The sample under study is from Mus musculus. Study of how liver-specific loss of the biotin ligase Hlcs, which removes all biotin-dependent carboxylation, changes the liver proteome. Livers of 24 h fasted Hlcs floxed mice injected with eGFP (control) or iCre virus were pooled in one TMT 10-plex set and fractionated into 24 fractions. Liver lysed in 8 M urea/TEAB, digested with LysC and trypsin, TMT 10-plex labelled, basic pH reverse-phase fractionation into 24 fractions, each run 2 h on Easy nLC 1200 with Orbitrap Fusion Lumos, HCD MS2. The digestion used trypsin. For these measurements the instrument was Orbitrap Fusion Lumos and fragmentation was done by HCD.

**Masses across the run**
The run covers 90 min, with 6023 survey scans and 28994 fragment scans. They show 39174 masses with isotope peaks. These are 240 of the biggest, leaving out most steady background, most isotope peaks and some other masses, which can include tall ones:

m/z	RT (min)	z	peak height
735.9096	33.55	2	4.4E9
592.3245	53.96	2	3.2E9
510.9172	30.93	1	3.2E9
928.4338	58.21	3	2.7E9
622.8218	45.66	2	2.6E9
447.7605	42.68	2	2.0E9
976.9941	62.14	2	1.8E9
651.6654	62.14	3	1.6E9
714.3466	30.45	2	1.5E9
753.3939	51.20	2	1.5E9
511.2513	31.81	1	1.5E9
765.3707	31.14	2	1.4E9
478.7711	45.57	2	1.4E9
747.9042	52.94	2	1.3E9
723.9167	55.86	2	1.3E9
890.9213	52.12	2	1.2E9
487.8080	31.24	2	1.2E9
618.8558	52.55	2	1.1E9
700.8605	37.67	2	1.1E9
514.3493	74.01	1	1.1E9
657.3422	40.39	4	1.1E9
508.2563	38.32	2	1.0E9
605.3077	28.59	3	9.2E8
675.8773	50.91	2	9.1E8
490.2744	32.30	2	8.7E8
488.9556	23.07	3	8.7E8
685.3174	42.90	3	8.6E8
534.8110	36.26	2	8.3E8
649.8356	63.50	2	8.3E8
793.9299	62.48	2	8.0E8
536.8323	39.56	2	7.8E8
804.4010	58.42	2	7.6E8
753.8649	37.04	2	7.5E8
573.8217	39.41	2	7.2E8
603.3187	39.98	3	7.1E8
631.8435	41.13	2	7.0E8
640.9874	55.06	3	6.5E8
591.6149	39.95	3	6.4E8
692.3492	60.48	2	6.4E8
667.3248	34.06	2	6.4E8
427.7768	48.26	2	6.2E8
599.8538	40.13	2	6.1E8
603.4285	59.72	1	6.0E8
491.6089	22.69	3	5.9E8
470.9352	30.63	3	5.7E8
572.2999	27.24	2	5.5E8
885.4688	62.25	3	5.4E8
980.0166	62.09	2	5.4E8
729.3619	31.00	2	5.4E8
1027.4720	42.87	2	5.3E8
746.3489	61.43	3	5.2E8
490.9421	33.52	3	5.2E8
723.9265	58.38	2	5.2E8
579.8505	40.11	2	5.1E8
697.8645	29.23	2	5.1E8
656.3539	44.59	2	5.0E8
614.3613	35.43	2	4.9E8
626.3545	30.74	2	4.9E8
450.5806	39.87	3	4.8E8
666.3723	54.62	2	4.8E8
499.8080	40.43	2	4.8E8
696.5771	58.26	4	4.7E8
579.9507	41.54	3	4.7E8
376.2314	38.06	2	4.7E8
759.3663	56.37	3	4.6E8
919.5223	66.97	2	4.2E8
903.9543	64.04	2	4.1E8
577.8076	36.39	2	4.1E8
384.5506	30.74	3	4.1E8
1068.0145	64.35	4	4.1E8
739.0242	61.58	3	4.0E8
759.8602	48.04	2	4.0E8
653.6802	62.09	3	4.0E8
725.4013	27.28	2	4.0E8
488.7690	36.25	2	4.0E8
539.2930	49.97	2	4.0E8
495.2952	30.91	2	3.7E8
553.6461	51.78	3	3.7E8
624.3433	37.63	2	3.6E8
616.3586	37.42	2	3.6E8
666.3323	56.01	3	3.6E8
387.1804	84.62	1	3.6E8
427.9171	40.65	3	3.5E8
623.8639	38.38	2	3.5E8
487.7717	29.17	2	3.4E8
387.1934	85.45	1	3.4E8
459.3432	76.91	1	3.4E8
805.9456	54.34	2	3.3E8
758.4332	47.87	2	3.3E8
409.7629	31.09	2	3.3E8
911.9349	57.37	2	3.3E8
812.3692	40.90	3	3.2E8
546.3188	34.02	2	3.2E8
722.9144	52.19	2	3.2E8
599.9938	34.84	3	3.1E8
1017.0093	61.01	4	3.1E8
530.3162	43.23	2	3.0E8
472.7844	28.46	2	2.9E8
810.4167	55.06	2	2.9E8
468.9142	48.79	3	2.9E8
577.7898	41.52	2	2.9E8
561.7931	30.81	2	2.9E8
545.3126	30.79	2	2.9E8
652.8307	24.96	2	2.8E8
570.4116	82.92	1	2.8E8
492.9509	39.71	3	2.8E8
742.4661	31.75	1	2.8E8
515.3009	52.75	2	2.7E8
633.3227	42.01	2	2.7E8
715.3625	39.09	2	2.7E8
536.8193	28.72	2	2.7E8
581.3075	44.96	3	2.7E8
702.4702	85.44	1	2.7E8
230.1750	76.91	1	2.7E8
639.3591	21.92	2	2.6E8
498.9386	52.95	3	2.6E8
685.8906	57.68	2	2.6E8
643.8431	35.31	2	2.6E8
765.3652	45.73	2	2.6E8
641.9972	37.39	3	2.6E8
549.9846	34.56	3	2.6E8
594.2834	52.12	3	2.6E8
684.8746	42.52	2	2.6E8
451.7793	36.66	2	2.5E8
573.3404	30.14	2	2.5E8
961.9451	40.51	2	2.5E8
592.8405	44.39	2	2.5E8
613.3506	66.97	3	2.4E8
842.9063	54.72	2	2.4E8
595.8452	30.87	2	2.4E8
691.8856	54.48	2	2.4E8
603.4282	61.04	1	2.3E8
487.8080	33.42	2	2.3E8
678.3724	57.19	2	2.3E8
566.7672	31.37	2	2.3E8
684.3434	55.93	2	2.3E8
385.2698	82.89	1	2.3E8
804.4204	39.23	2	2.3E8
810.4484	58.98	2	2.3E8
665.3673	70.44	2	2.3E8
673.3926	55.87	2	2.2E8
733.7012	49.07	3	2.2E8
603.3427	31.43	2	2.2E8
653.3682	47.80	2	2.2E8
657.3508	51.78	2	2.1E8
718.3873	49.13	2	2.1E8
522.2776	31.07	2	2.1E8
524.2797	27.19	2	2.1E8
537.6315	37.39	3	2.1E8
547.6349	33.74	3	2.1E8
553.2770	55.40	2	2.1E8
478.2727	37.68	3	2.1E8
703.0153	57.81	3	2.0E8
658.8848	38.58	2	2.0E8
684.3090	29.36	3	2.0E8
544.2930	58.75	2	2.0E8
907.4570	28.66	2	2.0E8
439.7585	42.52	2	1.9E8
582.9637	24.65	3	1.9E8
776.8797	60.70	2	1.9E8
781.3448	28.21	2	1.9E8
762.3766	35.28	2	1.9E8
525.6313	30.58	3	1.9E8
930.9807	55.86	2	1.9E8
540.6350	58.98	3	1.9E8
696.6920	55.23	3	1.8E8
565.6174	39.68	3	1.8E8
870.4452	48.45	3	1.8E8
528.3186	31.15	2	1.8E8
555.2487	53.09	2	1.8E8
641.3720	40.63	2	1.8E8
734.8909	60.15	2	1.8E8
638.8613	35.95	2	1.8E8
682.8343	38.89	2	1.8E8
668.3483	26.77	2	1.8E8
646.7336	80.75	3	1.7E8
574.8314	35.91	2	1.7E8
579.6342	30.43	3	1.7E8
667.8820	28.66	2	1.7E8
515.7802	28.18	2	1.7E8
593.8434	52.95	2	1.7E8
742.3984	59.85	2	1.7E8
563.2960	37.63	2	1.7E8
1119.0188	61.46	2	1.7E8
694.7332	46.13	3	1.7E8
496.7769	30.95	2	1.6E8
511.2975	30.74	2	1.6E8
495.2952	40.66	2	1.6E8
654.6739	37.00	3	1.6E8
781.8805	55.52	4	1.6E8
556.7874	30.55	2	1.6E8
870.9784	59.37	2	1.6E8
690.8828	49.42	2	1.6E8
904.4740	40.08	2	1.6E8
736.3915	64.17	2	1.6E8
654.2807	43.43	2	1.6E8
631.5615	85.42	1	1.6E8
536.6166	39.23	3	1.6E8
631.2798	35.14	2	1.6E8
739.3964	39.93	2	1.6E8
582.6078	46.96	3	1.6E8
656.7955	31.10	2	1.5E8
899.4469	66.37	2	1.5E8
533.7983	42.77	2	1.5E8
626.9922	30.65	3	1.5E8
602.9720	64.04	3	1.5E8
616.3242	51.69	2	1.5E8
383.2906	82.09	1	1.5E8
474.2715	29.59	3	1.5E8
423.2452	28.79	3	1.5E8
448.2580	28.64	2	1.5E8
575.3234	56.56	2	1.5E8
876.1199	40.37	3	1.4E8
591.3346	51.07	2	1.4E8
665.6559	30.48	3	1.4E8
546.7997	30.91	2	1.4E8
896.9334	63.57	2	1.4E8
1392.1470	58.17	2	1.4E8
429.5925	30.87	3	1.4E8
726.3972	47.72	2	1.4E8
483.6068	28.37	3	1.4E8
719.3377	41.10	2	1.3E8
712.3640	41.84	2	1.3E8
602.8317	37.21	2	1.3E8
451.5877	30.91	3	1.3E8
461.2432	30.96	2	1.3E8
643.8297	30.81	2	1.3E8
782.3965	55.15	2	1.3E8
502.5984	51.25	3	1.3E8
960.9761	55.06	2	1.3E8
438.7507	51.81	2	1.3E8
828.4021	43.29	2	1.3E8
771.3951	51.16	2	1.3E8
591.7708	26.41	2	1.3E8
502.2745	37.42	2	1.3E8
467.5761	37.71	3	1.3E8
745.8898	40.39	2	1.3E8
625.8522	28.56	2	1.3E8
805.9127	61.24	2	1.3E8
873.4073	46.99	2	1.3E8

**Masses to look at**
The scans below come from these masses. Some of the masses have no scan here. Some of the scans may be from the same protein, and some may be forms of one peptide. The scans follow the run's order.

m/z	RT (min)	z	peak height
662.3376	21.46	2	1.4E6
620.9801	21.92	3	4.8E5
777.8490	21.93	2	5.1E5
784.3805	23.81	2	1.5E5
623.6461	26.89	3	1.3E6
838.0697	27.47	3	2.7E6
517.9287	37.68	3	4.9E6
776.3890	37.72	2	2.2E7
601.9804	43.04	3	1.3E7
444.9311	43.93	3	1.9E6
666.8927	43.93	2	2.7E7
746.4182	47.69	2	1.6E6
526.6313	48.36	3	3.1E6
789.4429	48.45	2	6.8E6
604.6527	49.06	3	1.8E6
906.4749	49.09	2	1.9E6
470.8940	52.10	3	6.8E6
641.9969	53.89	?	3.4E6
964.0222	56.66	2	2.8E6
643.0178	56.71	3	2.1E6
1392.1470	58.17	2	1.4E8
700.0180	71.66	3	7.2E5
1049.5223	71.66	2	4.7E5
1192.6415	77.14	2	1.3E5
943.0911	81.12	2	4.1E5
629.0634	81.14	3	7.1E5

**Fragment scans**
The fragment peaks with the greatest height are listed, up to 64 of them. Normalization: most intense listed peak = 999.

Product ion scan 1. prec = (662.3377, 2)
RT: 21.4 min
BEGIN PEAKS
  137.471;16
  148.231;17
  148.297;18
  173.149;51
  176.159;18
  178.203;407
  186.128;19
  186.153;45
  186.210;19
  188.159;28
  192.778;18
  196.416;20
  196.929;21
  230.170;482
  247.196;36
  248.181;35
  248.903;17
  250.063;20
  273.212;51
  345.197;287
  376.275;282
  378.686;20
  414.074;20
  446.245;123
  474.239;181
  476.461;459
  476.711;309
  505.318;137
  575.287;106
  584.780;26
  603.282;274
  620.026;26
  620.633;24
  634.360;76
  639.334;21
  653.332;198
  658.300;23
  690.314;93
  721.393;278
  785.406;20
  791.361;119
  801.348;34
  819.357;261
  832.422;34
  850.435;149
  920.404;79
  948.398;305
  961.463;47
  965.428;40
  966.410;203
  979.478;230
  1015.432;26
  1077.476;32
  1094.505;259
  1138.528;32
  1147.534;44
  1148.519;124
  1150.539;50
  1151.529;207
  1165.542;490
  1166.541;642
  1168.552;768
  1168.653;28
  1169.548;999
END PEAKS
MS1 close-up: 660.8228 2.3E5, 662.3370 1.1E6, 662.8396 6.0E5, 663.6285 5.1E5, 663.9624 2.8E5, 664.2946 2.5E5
Interpretation: [+229.1629]-DEESEEK[+229.1629]
Confidence: very strong, 99%
From: Immunoglobulin-binding protein 1 (Igbp1, Q61249)
Interpreted peaks: 376.275 (y1+); 505.318 (y2+); 634.360 (y3+); 721.393 (y4+); 850.435 (y5+); 979.478 (y6+); 345.197 (b1+); 474.239 (b2+); 603.282 (b3+); 690.314 (b4+); 819.357 (b5+); 948.398 (b6+); 832.422 (y5-H2O+); 961.463 (y6-H2O+); 801.348 (b5-H2O+); 446.245 (a2+); 575.287 (a3+); 791.361 (a5+); 920.404 (a6+); 653.332 (precursor-H2O++); 230.170 (tag ion)

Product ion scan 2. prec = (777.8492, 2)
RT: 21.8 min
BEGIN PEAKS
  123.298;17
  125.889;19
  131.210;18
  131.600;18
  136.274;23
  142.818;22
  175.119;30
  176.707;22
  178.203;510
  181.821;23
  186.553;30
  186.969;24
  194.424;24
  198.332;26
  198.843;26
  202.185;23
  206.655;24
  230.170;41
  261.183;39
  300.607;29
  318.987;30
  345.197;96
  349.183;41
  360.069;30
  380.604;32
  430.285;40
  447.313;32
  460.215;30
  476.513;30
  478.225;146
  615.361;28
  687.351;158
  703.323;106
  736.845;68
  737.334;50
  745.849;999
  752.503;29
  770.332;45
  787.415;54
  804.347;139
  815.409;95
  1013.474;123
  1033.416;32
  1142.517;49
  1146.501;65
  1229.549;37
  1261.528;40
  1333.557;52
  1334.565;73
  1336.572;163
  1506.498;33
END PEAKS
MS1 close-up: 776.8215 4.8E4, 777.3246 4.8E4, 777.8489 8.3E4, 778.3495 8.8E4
Interpretation: [+229.1629]-DINDQM[+15.9949]DESSR
Confidence: very strong, 99%
From: Pleckstrin homology-like domain family B member 2 (Phldb2, Q8K1N2)
Interpreted peaks: 175.119 (y1+); 349.183 (y3+); 478.225 (y4+); 345.197 (b1+); 687.351 (b4+); 815.409 (b5+); 460.215 (y4-H2O+); 804.347 (y7-CH4SO+); 1033.416 (y9-CH4SO+); 1146.501 (y10-CH4SO+); 1013.474 (b7-CH4SO+); 1142.517 (b8-CH4SO+); 1229.549 (b9-CH4SO+); 430.285 (a2+); 787.415 (a5+); 745.849 (precursor-CH4SO++); 230.170 (tag ion)

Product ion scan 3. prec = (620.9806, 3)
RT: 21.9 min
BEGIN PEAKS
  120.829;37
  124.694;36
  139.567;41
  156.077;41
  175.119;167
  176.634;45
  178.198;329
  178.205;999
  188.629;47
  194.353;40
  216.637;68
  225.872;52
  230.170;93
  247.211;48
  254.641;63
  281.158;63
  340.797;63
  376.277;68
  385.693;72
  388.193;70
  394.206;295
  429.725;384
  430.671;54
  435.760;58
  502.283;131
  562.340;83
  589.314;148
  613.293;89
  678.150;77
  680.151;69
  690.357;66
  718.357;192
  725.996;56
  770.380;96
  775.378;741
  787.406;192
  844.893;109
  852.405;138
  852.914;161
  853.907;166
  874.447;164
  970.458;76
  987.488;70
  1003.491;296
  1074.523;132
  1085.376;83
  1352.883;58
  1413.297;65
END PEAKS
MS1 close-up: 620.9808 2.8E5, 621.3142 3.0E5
Interpretation: [+229.1629]-SGQSEGVEAPEETRR
Confidence: very strong, 99%
From: Apolipoprotein B receptor (Apobr, Q8VBT6)
Interpreted peaks: 175.119 (y1+); 216.637 (y3++); 281.158 (y4++); 690.357 (y5+); 787.406 (y6+); 394.206 (y6++); 429.725 (y7++); 987.488 (y8+); 502.283 (b3+); 589.314 (b4+); 718.357 (b5+); 775.378 (b6+); 874.447 (b7+); 1003.491 (b8+); 1074.523 (b9+); 770.380 (y6-NH3+); 385.693 (y6-NH3++); 970.458 (y8-NH3+); 613.293 (internal PEETR); 230.170 (tag ion)

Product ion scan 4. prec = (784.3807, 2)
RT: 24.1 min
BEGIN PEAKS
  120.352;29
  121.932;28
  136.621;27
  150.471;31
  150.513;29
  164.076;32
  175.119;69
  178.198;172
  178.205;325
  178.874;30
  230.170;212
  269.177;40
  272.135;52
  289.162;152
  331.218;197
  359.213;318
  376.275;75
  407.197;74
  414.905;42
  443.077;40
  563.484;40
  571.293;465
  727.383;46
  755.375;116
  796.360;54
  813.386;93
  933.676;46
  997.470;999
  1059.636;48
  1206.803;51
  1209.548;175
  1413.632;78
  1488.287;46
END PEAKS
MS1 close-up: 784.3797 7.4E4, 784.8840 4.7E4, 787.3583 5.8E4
Interpretation: [+229.1629]-EPDPSPPSQDNR
Confidence: strong, 90%
From: Protein cordon-bleu (Cobl, Q5NBX1)
Interpreted peaks: 175.119 (y1+); 289.162 (y2+); 813.386 (y7+); 407.197 (y7++); 997.470 (y9+); 1209.548 (y11+); 359.213 (b1+); 571.293 (b3+); 755.375 (b5+); 272.135 (y2-NH3+); 796.360 (y7-NH3+); 331.218 (a1+); 727.383 (a5+); 230.170 (tag ion)

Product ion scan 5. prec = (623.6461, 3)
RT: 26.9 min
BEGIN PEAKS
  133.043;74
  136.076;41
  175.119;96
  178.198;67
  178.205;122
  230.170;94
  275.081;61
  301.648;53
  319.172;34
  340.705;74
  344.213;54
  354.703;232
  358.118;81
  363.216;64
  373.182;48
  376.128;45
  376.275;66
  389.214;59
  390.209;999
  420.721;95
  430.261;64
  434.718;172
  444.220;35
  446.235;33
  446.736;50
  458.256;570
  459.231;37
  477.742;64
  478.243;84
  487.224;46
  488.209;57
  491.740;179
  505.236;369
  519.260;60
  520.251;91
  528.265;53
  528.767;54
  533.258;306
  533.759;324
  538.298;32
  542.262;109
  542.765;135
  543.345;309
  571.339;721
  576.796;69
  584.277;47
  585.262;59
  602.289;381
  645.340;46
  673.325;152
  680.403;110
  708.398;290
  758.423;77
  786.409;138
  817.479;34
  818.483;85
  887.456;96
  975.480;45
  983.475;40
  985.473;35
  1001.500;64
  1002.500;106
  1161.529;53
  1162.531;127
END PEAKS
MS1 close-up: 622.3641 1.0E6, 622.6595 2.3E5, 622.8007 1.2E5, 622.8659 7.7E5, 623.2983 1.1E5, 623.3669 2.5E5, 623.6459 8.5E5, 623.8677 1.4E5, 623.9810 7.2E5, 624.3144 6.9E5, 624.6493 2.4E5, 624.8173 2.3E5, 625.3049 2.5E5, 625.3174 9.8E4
Interpretation: [+229.1629]-NNIHC[+57.0215]NTIAPN[+0.9840]AGSR
Confidence: very strong, 99%
From: Peroxisomal multifunctional enzyme type 2 (Hsd17b4, P51660)
Interpreted peaks: 175.119 (y1+); 319.172 (y3+); 390.209 (y4+); 505.236 (y5+); 602.289 (y6+); 301.648 (y6++); 673.325 (y7+); 786.409 (y8+); 887.456 (y9+); 1001.500 (y10+); 1161.529 (y11+); 344.213 (b1+); 458.256 (b2+); 571.339 (b3+); 708.398 (b4+); 354.703 (b4++); 434.718 (b5++); 491.740 (b6++); 542.262 (b7++); 373.182 (y4-NH3+); 487.224 (y5-H2O+); 488.209 (y5-NH3+); 584.277 (y6-H2O+); 585.262 (y6-NH3+); 533.258 (b7-H2O++); 430.261 (a2+); 543.345 (a3+); 680.403 (a4+); 275.081 (internal C[+57.0215]N); 358.118 (internal C[+57.0215]NT-H2O); 376.128 (internal C[+57.0215]NT); 133.043 (imm(C(cam))); 230.170 (tag ion); 533.759 (b7-H2O++ 13C); 542.765 (b7++ 13C)

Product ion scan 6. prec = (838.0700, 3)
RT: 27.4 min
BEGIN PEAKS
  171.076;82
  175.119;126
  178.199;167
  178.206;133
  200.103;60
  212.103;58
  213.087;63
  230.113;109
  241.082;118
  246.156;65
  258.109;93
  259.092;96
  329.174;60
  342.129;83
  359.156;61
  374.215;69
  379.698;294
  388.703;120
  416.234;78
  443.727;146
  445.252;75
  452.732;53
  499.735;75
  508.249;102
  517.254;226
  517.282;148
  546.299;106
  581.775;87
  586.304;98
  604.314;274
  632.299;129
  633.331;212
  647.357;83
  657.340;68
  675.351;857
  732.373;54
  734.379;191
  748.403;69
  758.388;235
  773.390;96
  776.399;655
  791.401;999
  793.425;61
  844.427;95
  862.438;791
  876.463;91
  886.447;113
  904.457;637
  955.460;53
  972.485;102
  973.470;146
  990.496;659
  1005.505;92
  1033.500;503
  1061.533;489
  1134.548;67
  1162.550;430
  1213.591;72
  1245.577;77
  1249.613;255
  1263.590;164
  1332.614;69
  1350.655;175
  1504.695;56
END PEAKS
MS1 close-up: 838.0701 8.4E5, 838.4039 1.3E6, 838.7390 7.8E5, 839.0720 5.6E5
Interpretation: [+229.1629]-GETSATQEETSTAQAGTSTAQAR
Confidence: very strong, 99%
From: Interferon-activable protein 204 (Ifi204, P0DOV2)
Interpreted peaks: 175.119 (y1+); 246.156 (y2+); 374.215 (y3+); 445.252 (y4+); 546.299 (y5+); 633.331 (y6+); 734.379 (y7+); 791.401 (y8+); 862.438 (y9+); 990.496 (y10+); 1061.533 (y11+); 1249.613 (y13+); 1350.655 (y14+); 416.234 (b2+); 517.282 (b3+); 604.314 (b4+); 675.351 (b5+); 776.399 (b6+); 904.457 (b7+); 1033.500 (b8+); 1162.550 (b9+); 1263.590 (b10+); 773.390 (y8-H2O+); 844.427 (y9-H2O+); 972.485 (y10-H2O+); 973.470 (y10-NH3+); 586.304 (b4-H2O+); 657.340 (b5-H2O+); 758.388 (b6-H2O+); 886.447 (b7-H2O+); 1245.577 (b10-H2O+); 1332.614 (b11-H2O+); 1504.695 (b13-H2O+); 647.357 (a5+); 748.403 (a6+); 876.463 (a7+); 1005.505 (a8+); 1134.548 (a9+); 200.103 (internal AQ); 212.103 (internal TQ-H2O); 230.113 (internal TQ); 241.082 (internal EE-H2O); 258.109 (internal QE); 259.092 (internal EE); 359.156 (internal TQE)

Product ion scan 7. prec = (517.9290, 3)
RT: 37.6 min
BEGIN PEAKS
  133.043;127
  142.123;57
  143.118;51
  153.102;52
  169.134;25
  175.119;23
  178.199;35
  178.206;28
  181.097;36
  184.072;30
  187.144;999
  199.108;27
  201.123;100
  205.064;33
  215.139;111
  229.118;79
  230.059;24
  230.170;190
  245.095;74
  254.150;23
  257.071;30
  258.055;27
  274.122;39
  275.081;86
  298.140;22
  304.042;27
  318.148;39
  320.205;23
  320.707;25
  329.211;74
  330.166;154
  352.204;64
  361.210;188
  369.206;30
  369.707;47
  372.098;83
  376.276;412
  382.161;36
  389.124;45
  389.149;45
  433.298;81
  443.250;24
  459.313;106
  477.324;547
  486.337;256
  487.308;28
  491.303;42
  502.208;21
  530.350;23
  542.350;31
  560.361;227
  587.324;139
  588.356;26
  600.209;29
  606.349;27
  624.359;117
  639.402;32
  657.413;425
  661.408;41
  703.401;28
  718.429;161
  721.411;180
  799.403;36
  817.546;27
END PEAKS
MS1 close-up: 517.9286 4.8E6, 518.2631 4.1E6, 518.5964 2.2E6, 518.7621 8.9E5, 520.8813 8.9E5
Interpretation: TIDLC[+57.0215]NNPM[+15.9949]TK[+229.1629]
Confidence: very strong, 99%
From: UDP-glucose:glycoprotein glucosyltransferase 1 (Uggt1, Q6P5E4)
Interpreted peaks: 376.276 (y1+); 477.324 (y2+); 624.359 (y3+); 721.411 (y4+); 361.210 (y4++); 215.139 (b2+); 330.166 (b3+); 443.250 (b4+); 459.313 (y2-H2O+); 560.361 (y3-CH4SO+); 606.349 (y3-H2O+); 657.413 (y4-CH4SO+); 703.401 (y4-H2O+); 329.211 (y4-CH4SO++); 352.204 (y4-H2O++); 187.144 (a2+); 201.123 (internal ID-CO); 229.118 (internal ID); 245.095 (internal PM[+15.9949]); 274.122 (internal LC[+57.0215]); 275.081 (internal C[+57.0215]N); 389.124 (internal C[+57.0215]NN); 389.149 (internal DLC[+57.0215]); 502.208 (internal LC[+57.0215]NN); 133.043 (imm(C(cam))); 230.170 (tag ion)

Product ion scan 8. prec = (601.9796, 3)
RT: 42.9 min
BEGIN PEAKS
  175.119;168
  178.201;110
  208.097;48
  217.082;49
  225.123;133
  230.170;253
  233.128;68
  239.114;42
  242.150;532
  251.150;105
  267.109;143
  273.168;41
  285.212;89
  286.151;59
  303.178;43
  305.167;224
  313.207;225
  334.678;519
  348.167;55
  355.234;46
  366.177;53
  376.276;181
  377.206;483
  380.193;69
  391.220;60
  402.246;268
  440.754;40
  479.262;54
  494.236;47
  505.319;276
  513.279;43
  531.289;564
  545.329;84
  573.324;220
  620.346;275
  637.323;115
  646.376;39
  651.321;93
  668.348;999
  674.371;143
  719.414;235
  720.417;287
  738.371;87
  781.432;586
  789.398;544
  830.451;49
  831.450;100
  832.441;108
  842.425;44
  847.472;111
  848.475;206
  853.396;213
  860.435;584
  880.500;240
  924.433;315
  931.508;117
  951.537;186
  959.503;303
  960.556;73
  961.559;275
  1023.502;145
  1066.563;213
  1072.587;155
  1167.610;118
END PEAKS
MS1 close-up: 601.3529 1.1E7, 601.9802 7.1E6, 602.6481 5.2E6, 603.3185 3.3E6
Interpretation: [+229.1629]-M[+15.9949]PYTN[+0.9840]AVIHEVQR
Confidence: very strong, 99%
From: Cytochrome P450 (Cyp2d22, Q9JKY7) (or a close relative)
Interpreted peaks: 175.119 (y1+); 303.178 (y2+); 402.246 (y3+); 531.289 (y4+); 668.348 (y5+); 334.678 (y5++); 781.432 (y6+); 391.220 (y6++); 880.500 (y7+); 440.754 (y7++); 951.537 (y8+); 1066.563 (y9+); 1167.610 (y10+); 377.206 (b1+); 637.323 (b3+); 738.371 (b4+); 853.396 (b5+); 924.433 (b6+); 1023.502 (b7+); 286.151 (y2-NH3+); 513.279 (y4-H2O+); 651.321 (y5-NH3+); 573.324 (b3-CH4SO+); 674.371 (b4-CH4SO+); 789.398 (b5-CH4SO+); 860.435 (b6-CH4SO+); 959.503 (b7-CH4SO+); 1072.587 (b8-CH4SO+); 217.082 (internal TN[+0.9840]); 239.114 (internal HE-CO); 251.150 (internal IH); 267.109 (internal HE); 348.167 (internal HEV-H2O); 366.177 (internal HEV); 380.193 (internal IHE); 479.262 (internal VIHE); 494.236 (internal HEVQ); 230.170 (tag ion)

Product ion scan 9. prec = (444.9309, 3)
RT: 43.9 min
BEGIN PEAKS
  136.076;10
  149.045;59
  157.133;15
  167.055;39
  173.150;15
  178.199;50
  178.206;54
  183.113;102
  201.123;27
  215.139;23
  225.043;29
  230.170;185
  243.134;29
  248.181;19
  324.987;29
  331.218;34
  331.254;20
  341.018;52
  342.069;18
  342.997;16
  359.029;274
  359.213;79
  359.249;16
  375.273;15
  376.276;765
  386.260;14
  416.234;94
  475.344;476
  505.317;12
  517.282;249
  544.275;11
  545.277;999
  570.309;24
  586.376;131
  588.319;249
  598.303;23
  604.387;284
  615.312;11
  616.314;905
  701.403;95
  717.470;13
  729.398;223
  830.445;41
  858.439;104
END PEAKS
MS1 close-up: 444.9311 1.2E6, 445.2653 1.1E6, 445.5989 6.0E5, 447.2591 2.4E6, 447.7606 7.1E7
Interpretation: [+229.1629]-EGEALEVK[+229.1629]
Confidence: very strong, 99%
From: Mitochondrial import receptor subunit TOM70 (Tomm70, Q9CZW5)
Interpreted peaks: 376.276 (y1+); 475.344 (y2+); 604.387 (y3+); 717.470 (y4+); 359.213 (b1+); 416.234 (b2+); 545.277 (b3+); 616.314 (b4+); 729.398 (b5+); 858.439 (b6+); 359.249 (y1-NH3+); 586.376 (y3-H2O+); 598.303 (b4-H2O+); 331.218 (a1+); 517.282 (a3+); 588.319 (a4+); 701.403 (a5+); 830.445 (a6+); 215.139 (internal LE-CO); 243.134 (internal LE); 230.170 (tag ion)

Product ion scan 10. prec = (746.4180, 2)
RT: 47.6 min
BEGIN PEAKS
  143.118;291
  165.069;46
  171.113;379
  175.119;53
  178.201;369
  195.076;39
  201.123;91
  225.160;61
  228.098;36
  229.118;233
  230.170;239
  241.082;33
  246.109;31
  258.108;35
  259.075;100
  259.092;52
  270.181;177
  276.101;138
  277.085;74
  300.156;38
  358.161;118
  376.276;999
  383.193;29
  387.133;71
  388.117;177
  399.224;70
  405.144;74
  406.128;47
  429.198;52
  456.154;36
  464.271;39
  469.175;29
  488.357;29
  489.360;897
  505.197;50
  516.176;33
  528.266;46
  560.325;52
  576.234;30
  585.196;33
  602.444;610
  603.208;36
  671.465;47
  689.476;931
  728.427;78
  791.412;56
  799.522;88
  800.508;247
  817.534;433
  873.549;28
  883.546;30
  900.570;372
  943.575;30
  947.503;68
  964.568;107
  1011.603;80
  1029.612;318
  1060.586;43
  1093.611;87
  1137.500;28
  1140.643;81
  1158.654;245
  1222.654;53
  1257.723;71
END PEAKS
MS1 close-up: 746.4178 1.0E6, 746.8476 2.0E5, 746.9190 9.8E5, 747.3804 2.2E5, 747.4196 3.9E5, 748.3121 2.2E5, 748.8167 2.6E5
Interpretation: AVVEEM[+15.9949]QSLLK[+229.1629]
Confidence: very strong, 99%
From: Transducin beta-like protein 2 (Tbl2, Q9R099)
Interpreted peaks: 376.276 (y1+); 489.360 (y2+); 602.444 (y3+); 689.476 (y4+); 817.534 (y5+); 964.568 (y6+); 1093.611 (y7+); 1222.654 (y8+); 171.113 (b2+); 270.181 (b3+); 399.224 (b4+); 528.266 (b5+); 671.465 (y4-H2O+); 799.522 (y5-H2O+); 800.508 (y5-NH3+); 900.570 (y6-CH4SO+); 1029.612 (y7-CH4SO+); 1158.654 (y8-CH4SO+); 1257.723 (y9-CH4SO+); 143.118 (a2+); 201.123 (internal SL); 229.118 (internal VE); 241.082 (internal EE-H2O); 259.075 (internal EM[+15.9949]-H2O); 259.092 (internal EE); 276.101 (internal M[+15.9949]Q); 277.085 (internal EM[+15.9949]); 358.161 (internal VEE); 387.133 (internal EM[+15.9949]Q-H2O); 388.117 (internal EEM[+15.9949]-H2O); 405.144 (internal EM[+15.9949]Q); 406.128 (internal EEM[+15.9949]); 505.197 (internal VEEM[+15.9949]); 230.170 (tag ion)

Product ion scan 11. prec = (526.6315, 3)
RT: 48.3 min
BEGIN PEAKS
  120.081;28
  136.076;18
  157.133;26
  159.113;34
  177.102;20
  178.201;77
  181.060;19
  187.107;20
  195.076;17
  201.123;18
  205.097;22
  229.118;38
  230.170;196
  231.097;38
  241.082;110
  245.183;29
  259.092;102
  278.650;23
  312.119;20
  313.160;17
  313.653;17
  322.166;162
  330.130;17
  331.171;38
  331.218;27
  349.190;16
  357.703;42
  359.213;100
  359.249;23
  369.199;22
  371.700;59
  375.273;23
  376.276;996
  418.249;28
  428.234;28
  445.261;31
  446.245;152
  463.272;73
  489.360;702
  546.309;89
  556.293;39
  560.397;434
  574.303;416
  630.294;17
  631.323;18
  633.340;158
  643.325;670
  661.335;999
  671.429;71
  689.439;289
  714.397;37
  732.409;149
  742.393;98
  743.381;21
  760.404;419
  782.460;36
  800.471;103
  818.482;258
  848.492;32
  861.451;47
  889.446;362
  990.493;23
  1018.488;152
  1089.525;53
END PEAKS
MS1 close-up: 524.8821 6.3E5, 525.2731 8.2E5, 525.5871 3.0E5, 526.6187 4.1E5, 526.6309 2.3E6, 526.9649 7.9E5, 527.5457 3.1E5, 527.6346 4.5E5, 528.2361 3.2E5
Interpretation: [+229.1629]-ESQSVEEALK[+229.1629]
Confidence: very strong, 99%
From: GMP synthase [glutamine-hydrolyzing] (Gmps, Q3THK7)
Interpreted peaks: 376.276 (y1+); 489.360 (y2+); 245.183 (y2++); 560.397 (y3+); 689.439 (y4+); 818.482 (y5+); 359.213 (b1+); 446.245 (b2+); 574.303 (b3+); 661.335 (b4+); 760.404 (b5+); 889.446 (b6+); 1018.488 (b7+); 1089.525 (b8+); 359.249 (y1-NH3+); 671.429 (y4-H2O+); 800.471 (y5-H2O+); 428.234 (b2-H2O+); 556.293 (b3-H2O+); 643.325 (b4-H2O+); 742.393 (b5-H2O+); 743.381 (b5-NH3+); 331.218 (a1+); 418.249 (a2+); 546.309 (a3+); 633.340 (a4+); 732.409 (a5+); 861.451 (a6+); 990.493 (a7+); 159.113 (internal SV-CO); 187.107 (internal SV); 201.123 (internal VE-CO); 229.118 (internal VE); 231.097 (internal EE-CO); 241.082 (internal EE-H2O); 259.092 (internal EE); 312.119 (internal EEA-H2O); 330.130 (internal EEA); 230.170 (tag ion)

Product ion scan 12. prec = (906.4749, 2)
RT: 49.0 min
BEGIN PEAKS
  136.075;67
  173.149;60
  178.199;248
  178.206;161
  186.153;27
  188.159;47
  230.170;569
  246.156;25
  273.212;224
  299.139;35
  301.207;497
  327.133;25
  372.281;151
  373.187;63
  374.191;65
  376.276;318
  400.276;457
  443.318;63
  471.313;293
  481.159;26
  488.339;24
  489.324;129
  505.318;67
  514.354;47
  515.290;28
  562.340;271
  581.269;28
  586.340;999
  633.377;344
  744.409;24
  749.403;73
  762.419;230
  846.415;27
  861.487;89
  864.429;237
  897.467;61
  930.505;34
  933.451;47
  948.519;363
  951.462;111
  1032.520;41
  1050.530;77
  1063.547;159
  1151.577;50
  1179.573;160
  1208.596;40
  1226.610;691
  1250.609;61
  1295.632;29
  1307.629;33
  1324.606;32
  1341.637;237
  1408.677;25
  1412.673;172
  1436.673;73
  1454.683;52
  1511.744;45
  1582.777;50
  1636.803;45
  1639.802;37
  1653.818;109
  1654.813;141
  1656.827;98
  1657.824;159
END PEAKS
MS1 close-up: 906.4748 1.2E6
Interpretation: [+229.1629]-AVAN[+0.9840]YDSVEAGEK[+229.1629]
Confidence: very strong, 99%
From: Peroxisomal multifunctional enzyme type 2 (Hsd17b4, P51660)
Interpreted peaks: 376.276 (y1+); 505.318 (y2+); 562.340 (y3+); 633.377 (y4+); 762.419 (y5+); 861.487 (y6+); 948.519 (y7+); 1063.547 (y8+); 1226.610 (y9+); 1341.637 (y10+); 1412.673 (y11+); 1511.744 (y12+); 301.207 (b1+); 400.276 (b2+); 471.313 (b3+); 586.340 (b4+); 749.403 (b5+); 864.429 (b6+); 951.462 (b7+); 1050.530 (b8+); 1179.573 (b9+); 1250.609 (b10+); 1307.629 (b11+); 1436.673 (b12+); 744.409 (y5-H2O+); 930.505 (y7-H2O+); 1208.596 (y9-H2O+); 1324.606 (y10-NH3+); 846.415 (b6-H2O+); 933.451 (b7-H2O+); 1032.520 (b8-H2O+); 273.212 (a1+); 372.281 (a2+); 443.318 (a3+); 1151.577 (a9+); 1408.677 (a12+); 897.467 (precursor-H2O++); 481.159 (internal N[+0.9840]YDS); 136.075 (imm(Y)); 230.170 (tag ion)

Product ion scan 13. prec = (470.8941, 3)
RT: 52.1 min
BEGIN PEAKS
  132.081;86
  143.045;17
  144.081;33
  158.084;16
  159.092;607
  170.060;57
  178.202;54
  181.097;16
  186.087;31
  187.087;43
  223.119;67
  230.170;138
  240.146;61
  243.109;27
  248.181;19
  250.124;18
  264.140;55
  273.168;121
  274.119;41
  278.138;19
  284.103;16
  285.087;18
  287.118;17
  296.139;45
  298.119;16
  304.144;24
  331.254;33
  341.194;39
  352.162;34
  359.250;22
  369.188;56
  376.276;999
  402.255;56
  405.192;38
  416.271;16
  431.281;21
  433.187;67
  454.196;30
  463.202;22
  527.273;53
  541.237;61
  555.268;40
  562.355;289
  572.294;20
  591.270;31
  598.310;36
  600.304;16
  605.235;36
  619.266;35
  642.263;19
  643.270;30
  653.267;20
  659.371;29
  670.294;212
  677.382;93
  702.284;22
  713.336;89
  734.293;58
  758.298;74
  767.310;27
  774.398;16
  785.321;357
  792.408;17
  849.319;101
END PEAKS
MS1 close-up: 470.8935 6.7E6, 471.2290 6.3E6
Interpretation: M[+15.9949]REWDDWK[+229.1629]
Confidence: very strong, 99%
From: Immunoglobulin-binding protein 1 (Igbp1, Q61249)
Interpreted peaks: 376.276 (y1+); 562.355 (y2+); 677.382 (y3+); 792.408 (y4+); 304.144 (b2+); 433.187 (b3+); 619.266 (b4+); 734.293 (b5+); 849.319 (b6+); 359.250 (y1-NH3+); 273.168 (y2-NH3++); 659.371 (y3-H2O+); 774.398 (y4-H2O+); 240.146 (b2-CH4SO+); 287.118 (b2-NH3+); 369.188 (b3-CH4SO+); 555.268 (b4-CH4SO+); 670.294 (b5-CH4SO+); 785.321 (b6-CH4SO+); 405.192 (a3+); 591.270 (a4+); 159.092 (imm(W)); 230.170 (tag ion)

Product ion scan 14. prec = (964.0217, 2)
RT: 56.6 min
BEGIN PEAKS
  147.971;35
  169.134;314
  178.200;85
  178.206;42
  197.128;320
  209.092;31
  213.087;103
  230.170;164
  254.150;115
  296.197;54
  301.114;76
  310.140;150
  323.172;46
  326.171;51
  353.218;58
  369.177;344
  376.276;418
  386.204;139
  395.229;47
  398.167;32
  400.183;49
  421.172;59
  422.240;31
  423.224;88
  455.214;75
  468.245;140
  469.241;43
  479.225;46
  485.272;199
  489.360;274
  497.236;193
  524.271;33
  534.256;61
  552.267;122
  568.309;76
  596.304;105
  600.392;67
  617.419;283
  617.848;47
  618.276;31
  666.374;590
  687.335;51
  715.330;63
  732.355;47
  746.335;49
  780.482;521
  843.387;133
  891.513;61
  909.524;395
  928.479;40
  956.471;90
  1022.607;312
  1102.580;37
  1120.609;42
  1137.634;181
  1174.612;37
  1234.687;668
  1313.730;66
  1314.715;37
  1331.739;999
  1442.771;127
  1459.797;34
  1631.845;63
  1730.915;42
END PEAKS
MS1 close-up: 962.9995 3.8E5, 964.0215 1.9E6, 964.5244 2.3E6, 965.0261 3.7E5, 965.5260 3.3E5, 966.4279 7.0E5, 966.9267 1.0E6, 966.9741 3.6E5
Interpretation: VPVGDQPPDIEYQIK[+229.1629]
Confidence: very strong, 99%
From: Dynamin-2 (Dnm2, P39054)
Interpreted peaks: 376.276 (y1+); 489.360 (y2+); 617.419 (y3+); 780.482 (y4+); 909.524 (y5+); 1022.607 (y6+); 1137.634 (y7+); 1234.687 (y8+); 617.848 (y8++); 1331.739 (y9+); 666.374 (y9++); 1459.797 (y10+); 1631.845 (y12+); 1730.915 (y13+); 197.128 (b2+); 296.197 (b3+); 353.218 (b4+); 468.245 (b5+); 596.304 (b6+); 600.392 (y3-NH3+); 891.513 (y5-H2O+); 1120.609 (y7-NH3+); 1313.730 (y9-H2O+); 1314.715 (y9-NH3+); 1442.771 (y10-NH3+); 169.134 (a2+); 568.309 (a6+); 213.087 (internal PD); 254.150 (internal PVG); 301.114 (internal GDQ); 310.140 (internal PPD); 323.172 (internal QPP); 326.171 (internal PDI); 369.177 (internal PVGD); 398.167 (internal GDQP); 400.183 (internal VGDQ); 421.172 (internal EYQ); 423.224 (internal PPDI); 455.214 (internal PDIE); 497.236 (internal PVGDQ); 534.256 (internal IEYQ); 552.267 (internal PPDIE); 618.276 (internal PDIEY); 715.330 (internal PPDIEY); 746.335 (internal PDIEYQ); 230.170 (tag ion)

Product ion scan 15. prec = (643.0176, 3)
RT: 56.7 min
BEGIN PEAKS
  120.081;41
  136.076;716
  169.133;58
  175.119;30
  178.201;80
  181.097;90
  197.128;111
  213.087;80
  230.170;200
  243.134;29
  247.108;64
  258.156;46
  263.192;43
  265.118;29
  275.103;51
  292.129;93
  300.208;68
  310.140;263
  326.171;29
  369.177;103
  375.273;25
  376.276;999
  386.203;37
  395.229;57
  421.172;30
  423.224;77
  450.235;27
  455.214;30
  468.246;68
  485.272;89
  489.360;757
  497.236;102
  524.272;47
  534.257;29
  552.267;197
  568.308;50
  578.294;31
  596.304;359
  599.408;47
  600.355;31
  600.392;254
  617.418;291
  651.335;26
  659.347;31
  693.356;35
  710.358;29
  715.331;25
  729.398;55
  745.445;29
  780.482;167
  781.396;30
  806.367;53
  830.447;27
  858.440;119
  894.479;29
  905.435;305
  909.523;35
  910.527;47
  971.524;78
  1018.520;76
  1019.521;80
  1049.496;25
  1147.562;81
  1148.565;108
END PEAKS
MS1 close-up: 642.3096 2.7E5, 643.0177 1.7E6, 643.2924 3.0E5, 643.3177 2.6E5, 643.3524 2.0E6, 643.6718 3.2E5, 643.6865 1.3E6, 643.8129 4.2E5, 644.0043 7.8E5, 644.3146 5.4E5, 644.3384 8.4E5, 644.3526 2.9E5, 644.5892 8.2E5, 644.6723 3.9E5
The same neutral mass as scan 14, at another charge and at about the same time. Shared peaks include that scan's b2+, b5+, b6+, y1+, y2+, y3+, y4+ and y5+.
Interpretation: VPVGDQPPDIEYQIK[+229.1629]
Confidence: very strong, 99%
From: Dynamin-2 (Dnm2, P39054)
Interpreted peaks: 376.276 (y1+); 489.360 (y2+); 617.418 (y3+); 780.482 (y4+); 909.523 (y5+); 197.128 (b2+); 468.246 (b5+); 596.304 (b6+); 693.356 (b7+); 905.435 (b9+); 1018.520 (b10+); 1147.562 (b11+); 599.408 (y3-H2O+); 600.392 (y3-NH3+); 450.235 (b5-H2O+); 578.294 (b6-H2O+); 169.133 (a2+); 568.308 (a6+); 213.087 (internal PD); 243.134 (internal IE); 292.129 (internal YQ); 310.140 (internal PPD); 326.171 (internal PDI); 369.177 (internal PVGD); 421.172 (internal EYQ); 423.224 (internal PPDI); 455.214 (internal PDIE); 497.236 (internal PVGDQ); 534.257 (internal IEYQ); 552.267 (internal PPDIE); 715.331 (internal PPDIEY); 136.076 (imm(Y)); 230.170 (tag ion); 1019.521 (b10+ 13C); 1148.565 (b11+ 13C)

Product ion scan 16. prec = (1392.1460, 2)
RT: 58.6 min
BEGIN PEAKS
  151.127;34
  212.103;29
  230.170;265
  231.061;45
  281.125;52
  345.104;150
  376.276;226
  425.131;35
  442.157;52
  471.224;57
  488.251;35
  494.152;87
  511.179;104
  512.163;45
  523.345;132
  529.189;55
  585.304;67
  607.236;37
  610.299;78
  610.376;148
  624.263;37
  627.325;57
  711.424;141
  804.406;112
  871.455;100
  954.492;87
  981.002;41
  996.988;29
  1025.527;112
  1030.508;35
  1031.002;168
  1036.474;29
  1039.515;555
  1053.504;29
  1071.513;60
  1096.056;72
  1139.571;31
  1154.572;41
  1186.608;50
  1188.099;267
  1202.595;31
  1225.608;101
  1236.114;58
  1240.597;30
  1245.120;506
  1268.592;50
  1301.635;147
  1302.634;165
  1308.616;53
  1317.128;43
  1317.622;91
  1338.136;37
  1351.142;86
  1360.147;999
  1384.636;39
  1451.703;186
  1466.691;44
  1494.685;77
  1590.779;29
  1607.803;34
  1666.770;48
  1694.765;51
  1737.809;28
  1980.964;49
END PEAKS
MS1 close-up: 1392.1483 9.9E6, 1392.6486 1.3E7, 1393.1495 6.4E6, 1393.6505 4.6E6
Interpretation: unassigned

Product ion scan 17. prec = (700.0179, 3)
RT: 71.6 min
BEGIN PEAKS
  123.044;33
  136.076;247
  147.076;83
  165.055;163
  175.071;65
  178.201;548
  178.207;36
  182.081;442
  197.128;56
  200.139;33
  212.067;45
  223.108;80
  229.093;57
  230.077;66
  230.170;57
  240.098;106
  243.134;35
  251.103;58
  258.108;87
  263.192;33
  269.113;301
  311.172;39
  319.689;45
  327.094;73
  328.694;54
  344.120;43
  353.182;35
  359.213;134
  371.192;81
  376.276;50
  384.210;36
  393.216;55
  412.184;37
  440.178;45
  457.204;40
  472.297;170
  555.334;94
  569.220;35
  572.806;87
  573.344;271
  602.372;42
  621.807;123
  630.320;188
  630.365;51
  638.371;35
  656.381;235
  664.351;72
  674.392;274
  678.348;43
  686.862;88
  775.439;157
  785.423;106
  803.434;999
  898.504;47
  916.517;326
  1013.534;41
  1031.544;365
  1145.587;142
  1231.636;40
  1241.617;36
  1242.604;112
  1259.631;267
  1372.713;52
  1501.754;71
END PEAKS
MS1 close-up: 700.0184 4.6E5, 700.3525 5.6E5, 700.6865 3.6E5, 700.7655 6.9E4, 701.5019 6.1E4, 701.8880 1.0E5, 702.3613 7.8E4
Interpretation: [+229.1629]-ELTTEIDNNIEQISSY
Confidence: very strong, 99%
From: Keratin, type I cytoskeletal 10 (KRT10, P13645, Homo sapiens) (or a close relative), a common contaminant
Interpreted peaks: 182.081 (y1+); 269.113 (y2+); 359.213 (b1+); 472.297 (b2+); 573.344 (b3+); 674.392 (b4+); 803.434 (b5+); 916.517 (b6+); 1031.544 (b7+); 1145.587 (b8+); 1259.631 (b9+); 1372.713 (b10+); 1501.754 (b11+); 251.103 (y2-H2O+); 555.334 (b3-H2O+); 656.381 (b4-H2O+); 785.423 (b5-H2O+); 898.504 (b6-H2O+); 1013.534 (b7-H2O+); 1241.617 (b9-H2O+); 1242.604 (b9-NH3+); 775.439 (a5+); 1231.636 (a9+); 147.076 (internal SS-CO); 175.071 (internal SS); 229.093 (internal NN); 230.077 (internal DN); 240.098 (internal EQ-H2O); 243.134 (internal EI); 258.108 (internal EQ); 344.120 (internal DNN); 353.182 (internal IEQ-H2O); 371.192 (internal IEQ); 457.204 (internal IDNN); 136.076 (imm(Y)); 230.170 (tag ion)

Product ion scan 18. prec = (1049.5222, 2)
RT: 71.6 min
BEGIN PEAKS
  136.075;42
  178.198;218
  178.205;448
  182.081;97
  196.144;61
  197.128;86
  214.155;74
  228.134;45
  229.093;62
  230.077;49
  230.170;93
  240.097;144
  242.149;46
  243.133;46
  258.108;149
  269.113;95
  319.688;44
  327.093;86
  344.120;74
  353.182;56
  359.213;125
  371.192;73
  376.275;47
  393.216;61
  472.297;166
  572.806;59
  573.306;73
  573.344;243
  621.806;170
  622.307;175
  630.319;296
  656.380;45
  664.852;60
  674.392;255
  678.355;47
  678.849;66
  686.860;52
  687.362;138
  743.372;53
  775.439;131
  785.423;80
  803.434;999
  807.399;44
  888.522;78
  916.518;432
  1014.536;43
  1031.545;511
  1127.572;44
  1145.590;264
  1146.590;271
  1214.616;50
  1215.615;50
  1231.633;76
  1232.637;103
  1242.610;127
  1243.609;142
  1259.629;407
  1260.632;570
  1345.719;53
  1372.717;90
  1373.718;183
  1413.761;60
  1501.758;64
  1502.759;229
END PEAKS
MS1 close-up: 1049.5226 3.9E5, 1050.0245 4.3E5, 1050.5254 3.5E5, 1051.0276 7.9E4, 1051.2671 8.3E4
Same neutral mass as scan 17, in a different charge state and at about the same time. The peaks in common include scan 17's b6+, b7+, b8+, b9+, b10+, b11+, y1+ and y2+.
Interpretation: [+229.1629]-ELTTEIDNNIEQISSY
Confidence: very strong, 99%
From: Keratin, type I cytoskeletal 10 (KRT10, P13645, Homo sapiens) (or a close relative), a common contaminant
Interpreted peaks: 182.081 (y1+); 269.113 (y2+); 359.213 (b1+); 472.297 (b2+); 573.344 (b3+); 674.392 (b4+); 803.434 (b5+); 916.518 (b6+); 1031.545 (b7+); 1145.590 (b8+); 1259.629 (b9+); 1372.717 (b10+); 1501.758 (b11+); 656.380 (b4-H2O+); 785.423 (b5-H2O+); 1127.572 (b8-H2O+); 1242.610 (b9-NH3+); 775.439 (a5+); 888.522 (a6+); 1231.633 (a9+); 214.155 (internal QI-CO); 228.134 (internal NI); 229.093 (internal NN); 230.077 (internal DN); 240.097 (internal EQ-H2O); 242.149 (internal QI); 243.133 (internal EI); 258.108 (internal EQ); 344.120 (internal DNN); 353.182 (internal IEQ-H2O); 371.192 (internal IEQ); 136.075 (imm(Y)); 230.170 (tag ion); 1146.590 (b8+ 13C); 1232.637 (a9+ 13C); 1243.609 (b9-NH3+ 13C); 1260.632 (b9+ 13C)

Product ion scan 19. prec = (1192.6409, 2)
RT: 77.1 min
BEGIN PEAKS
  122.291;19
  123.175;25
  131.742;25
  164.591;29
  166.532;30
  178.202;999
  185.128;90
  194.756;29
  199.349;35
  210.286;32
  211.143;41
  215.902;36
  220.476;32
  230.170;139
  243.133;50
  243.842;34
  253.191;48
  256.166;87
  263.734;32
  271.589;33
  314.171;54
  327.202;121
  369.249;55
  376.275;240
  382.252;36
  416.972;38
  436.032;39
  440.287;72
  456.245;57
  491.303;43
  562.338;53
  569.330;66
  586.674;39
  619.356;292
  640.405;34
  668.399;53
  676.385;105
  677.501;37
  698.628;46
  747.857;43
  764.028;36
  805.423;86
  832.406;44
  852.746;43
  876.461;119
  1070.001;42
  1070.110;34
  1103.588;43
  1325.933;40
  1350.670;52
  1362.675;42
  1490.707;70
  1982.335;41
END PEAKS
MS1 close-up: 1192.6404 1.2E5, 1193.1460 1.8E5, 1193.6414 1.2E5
Interpretation: none found

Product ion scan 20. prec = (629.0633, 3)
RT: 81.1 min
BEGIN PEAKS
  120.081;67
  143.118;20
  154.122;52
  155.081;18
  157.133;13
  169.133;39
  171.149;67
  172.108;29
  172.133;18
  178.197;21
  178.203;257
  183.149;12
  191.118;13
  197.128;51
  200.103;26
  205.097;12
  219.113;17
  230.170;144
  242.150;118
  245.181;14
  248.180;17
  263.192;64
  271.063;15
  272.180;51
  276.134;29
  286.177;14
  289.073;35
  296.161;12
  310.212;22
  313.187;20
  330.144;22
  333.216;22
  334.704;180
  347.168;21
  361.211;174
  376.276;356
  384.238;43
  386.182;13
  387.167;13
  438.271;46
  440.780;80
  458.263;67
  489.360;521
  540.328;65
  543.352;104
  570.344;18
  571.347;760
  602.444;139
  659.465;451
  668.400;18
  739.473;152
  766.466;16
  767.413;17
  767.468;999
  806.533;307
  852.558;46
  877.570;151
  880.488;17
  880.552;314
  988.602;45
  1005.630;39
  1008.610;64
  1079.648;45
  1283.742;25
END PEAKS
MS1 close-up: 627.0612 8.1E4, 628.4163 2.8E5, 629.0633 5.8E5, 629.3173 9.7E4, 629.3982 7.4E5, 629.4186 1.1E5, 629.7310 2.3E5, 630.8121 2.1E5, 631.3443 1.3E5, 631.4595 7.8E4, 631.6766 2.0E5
Interpretation: [+229.1629]-MPIPVIQAFGILK[+229.1629]
Confidence: very strong, 99%
From: Fumarate hydratase, mitochondrial (Fh, P97807)
Interpreted peaks: 376.276 (y1+); 489.360 (y2+); 245.181 (y2++); 602.444 (y3+); 659.465 (y4+); 806.533 (y5+); 877.570 (y6+); 1005.630 (y7+); 361.211 (b1+); 458.263 (b2+); 571.347 (b3+); 668.400 (b4+); 767.468 (b5+); 880.552 (b6+); 1008.610 (b7+); 1079.648 (b8+); 1283.742 (b10+); 988.602 (y7-NH3+); 333.216 (a1+); 543.352 (a3+); 739.473 (a5+); 852.558 (a6+); 169.133 (internal PV-CO); 172.108 (internal QA-CO); 191.118 (internal AF-CO); 197.128 (internal PV); 200.103 (internal QA); 205.097 (internal FG); 219.113 (internal AF); 242.150 (internal IQ); 276.134 (internal AFG); 310.212 (internal IPV); 313.187 (internal IQA); 438.271 (internal PVIQ); 120.081 (imm(F)); 230.170 (tag ion)

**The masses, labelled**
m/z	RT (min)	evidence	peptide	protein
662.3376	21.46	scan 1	[+229.1629]-DEESEEK[+229.1629]	Igbp1
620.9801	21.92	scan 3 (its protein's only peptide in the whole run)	[+229.1629]-SGQSEGVEAPEETRR	Apobr (rests on one peptide)
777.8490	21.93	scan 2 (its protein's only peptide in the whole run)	[+229.1629]-DINDQM[+15.9949]DESSR	Phldb2 (rests on one peptide)
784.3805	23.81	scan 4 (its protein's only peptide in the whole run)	[+229.1629]-EPDPSPPSQDNR	Cobl (rests on one peptide)
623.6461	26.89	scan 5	[+229.1629]-NNIHC[+57.0215]NTIAPN[+0.9840]AGSR	Hsd17b4
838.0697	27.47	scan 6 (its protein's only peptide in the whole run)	[+229.1629]-GETSATQEETSTAQAGTSTAQAR	Ifi204 (rests on one peptide)
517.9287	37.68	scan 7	TIDLC[+57.0215]NNPM[+15.9949]TK[+229.1629]	Uggt1
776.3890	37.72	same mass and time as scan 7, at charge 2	TIDLC[+57.0215]NNPM[+15.9949]TK[+229.1629]	Uggt1
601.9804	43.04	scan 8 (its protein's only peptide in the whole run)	[+229.1629]-M[+15.9949]PYTN[+0.9840]AVIHEVQR	Cyp2d22 (or a close relative) (rests on one peptide)
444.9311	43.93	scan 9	[+229.1629]-EGEALEVK[+229.1629]	Tomm70
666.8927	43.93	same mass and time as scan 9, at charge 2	[+229.1629]-EGEALEVK[+229.1629]	Tomm70
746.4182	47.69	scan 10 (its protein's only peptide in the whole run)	AVVEEM[+15.9949]QSLLK[+229.1629]	Tbl2 (rests on one peptide)
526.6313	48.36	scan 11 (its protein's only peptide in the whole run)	[+229.1629]-ESQSVEEALK[+229.1629]	Gmps (rests on one peptide)
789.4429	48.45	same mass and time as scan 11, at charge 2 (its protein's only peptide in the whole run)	[+229.1629]-ESQSVEEALK[+229.1629]	Gmps (rests on one peptide)
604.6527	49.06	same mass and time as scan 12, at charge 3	[+229.1629]-AVAN[+0.9840]YDSVEAGEK[+229.1629]	Hsd17b4
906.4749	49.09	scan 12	[+229.1629]-AVAN[+0.9840]YDSVEAGEK[+229.1629]	Hsd17b4
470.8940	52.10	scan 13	M[+15.9949]REWDDWK[+229.1629]	Igbp1
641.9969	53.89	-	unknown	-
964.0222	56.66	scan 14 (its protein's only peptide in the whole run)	VPVGDQPPDIEYQIK[+229.1629]	Dnm2 (rests on one peptide)
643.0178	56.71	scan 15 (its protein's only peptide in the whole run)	VPVGDQPPDIEYQIK[+229.1629]	Dnm2 (rests on one peptide)
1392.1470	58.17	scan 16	unknown	-
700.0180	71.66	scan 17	[+229.1629]-ELTTEIDNNIEQISSY	KRT10 of Homo sapiens (or a close relative), a contaminant
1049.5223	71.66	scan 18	[+229.1629]-ELTTEIDNNIEQISSY	KRT10 of Homo sapiens (or a close relative), a contaminant
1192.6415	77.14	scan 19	unknown	-
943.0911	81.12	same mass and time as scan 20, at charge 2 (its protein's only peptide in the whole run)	[+229.1629]-MPIPVIQAFGILK[+229.1629]	Fh (rests on one peptide)
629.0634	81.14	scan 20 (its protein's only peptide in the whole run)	[+229.1629]-MPIPVIQAFGILK[+229.1629]	Fh (rests on one peptide)

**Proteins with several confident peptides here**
- Scans 1 and 13: 2 peptides of Immunoglobulin-binding protein 1 (Igbp1, Q61249). These scans cover residues 308-314 and 319-326 of its 340 residues.
- Scans 5 and 12: 2 peptides of Peroxisomal multifunctional enzyme type 2 (Hsd17b4, P51660). These scans cover residues 69-81 and 185-199 of its 735 residues.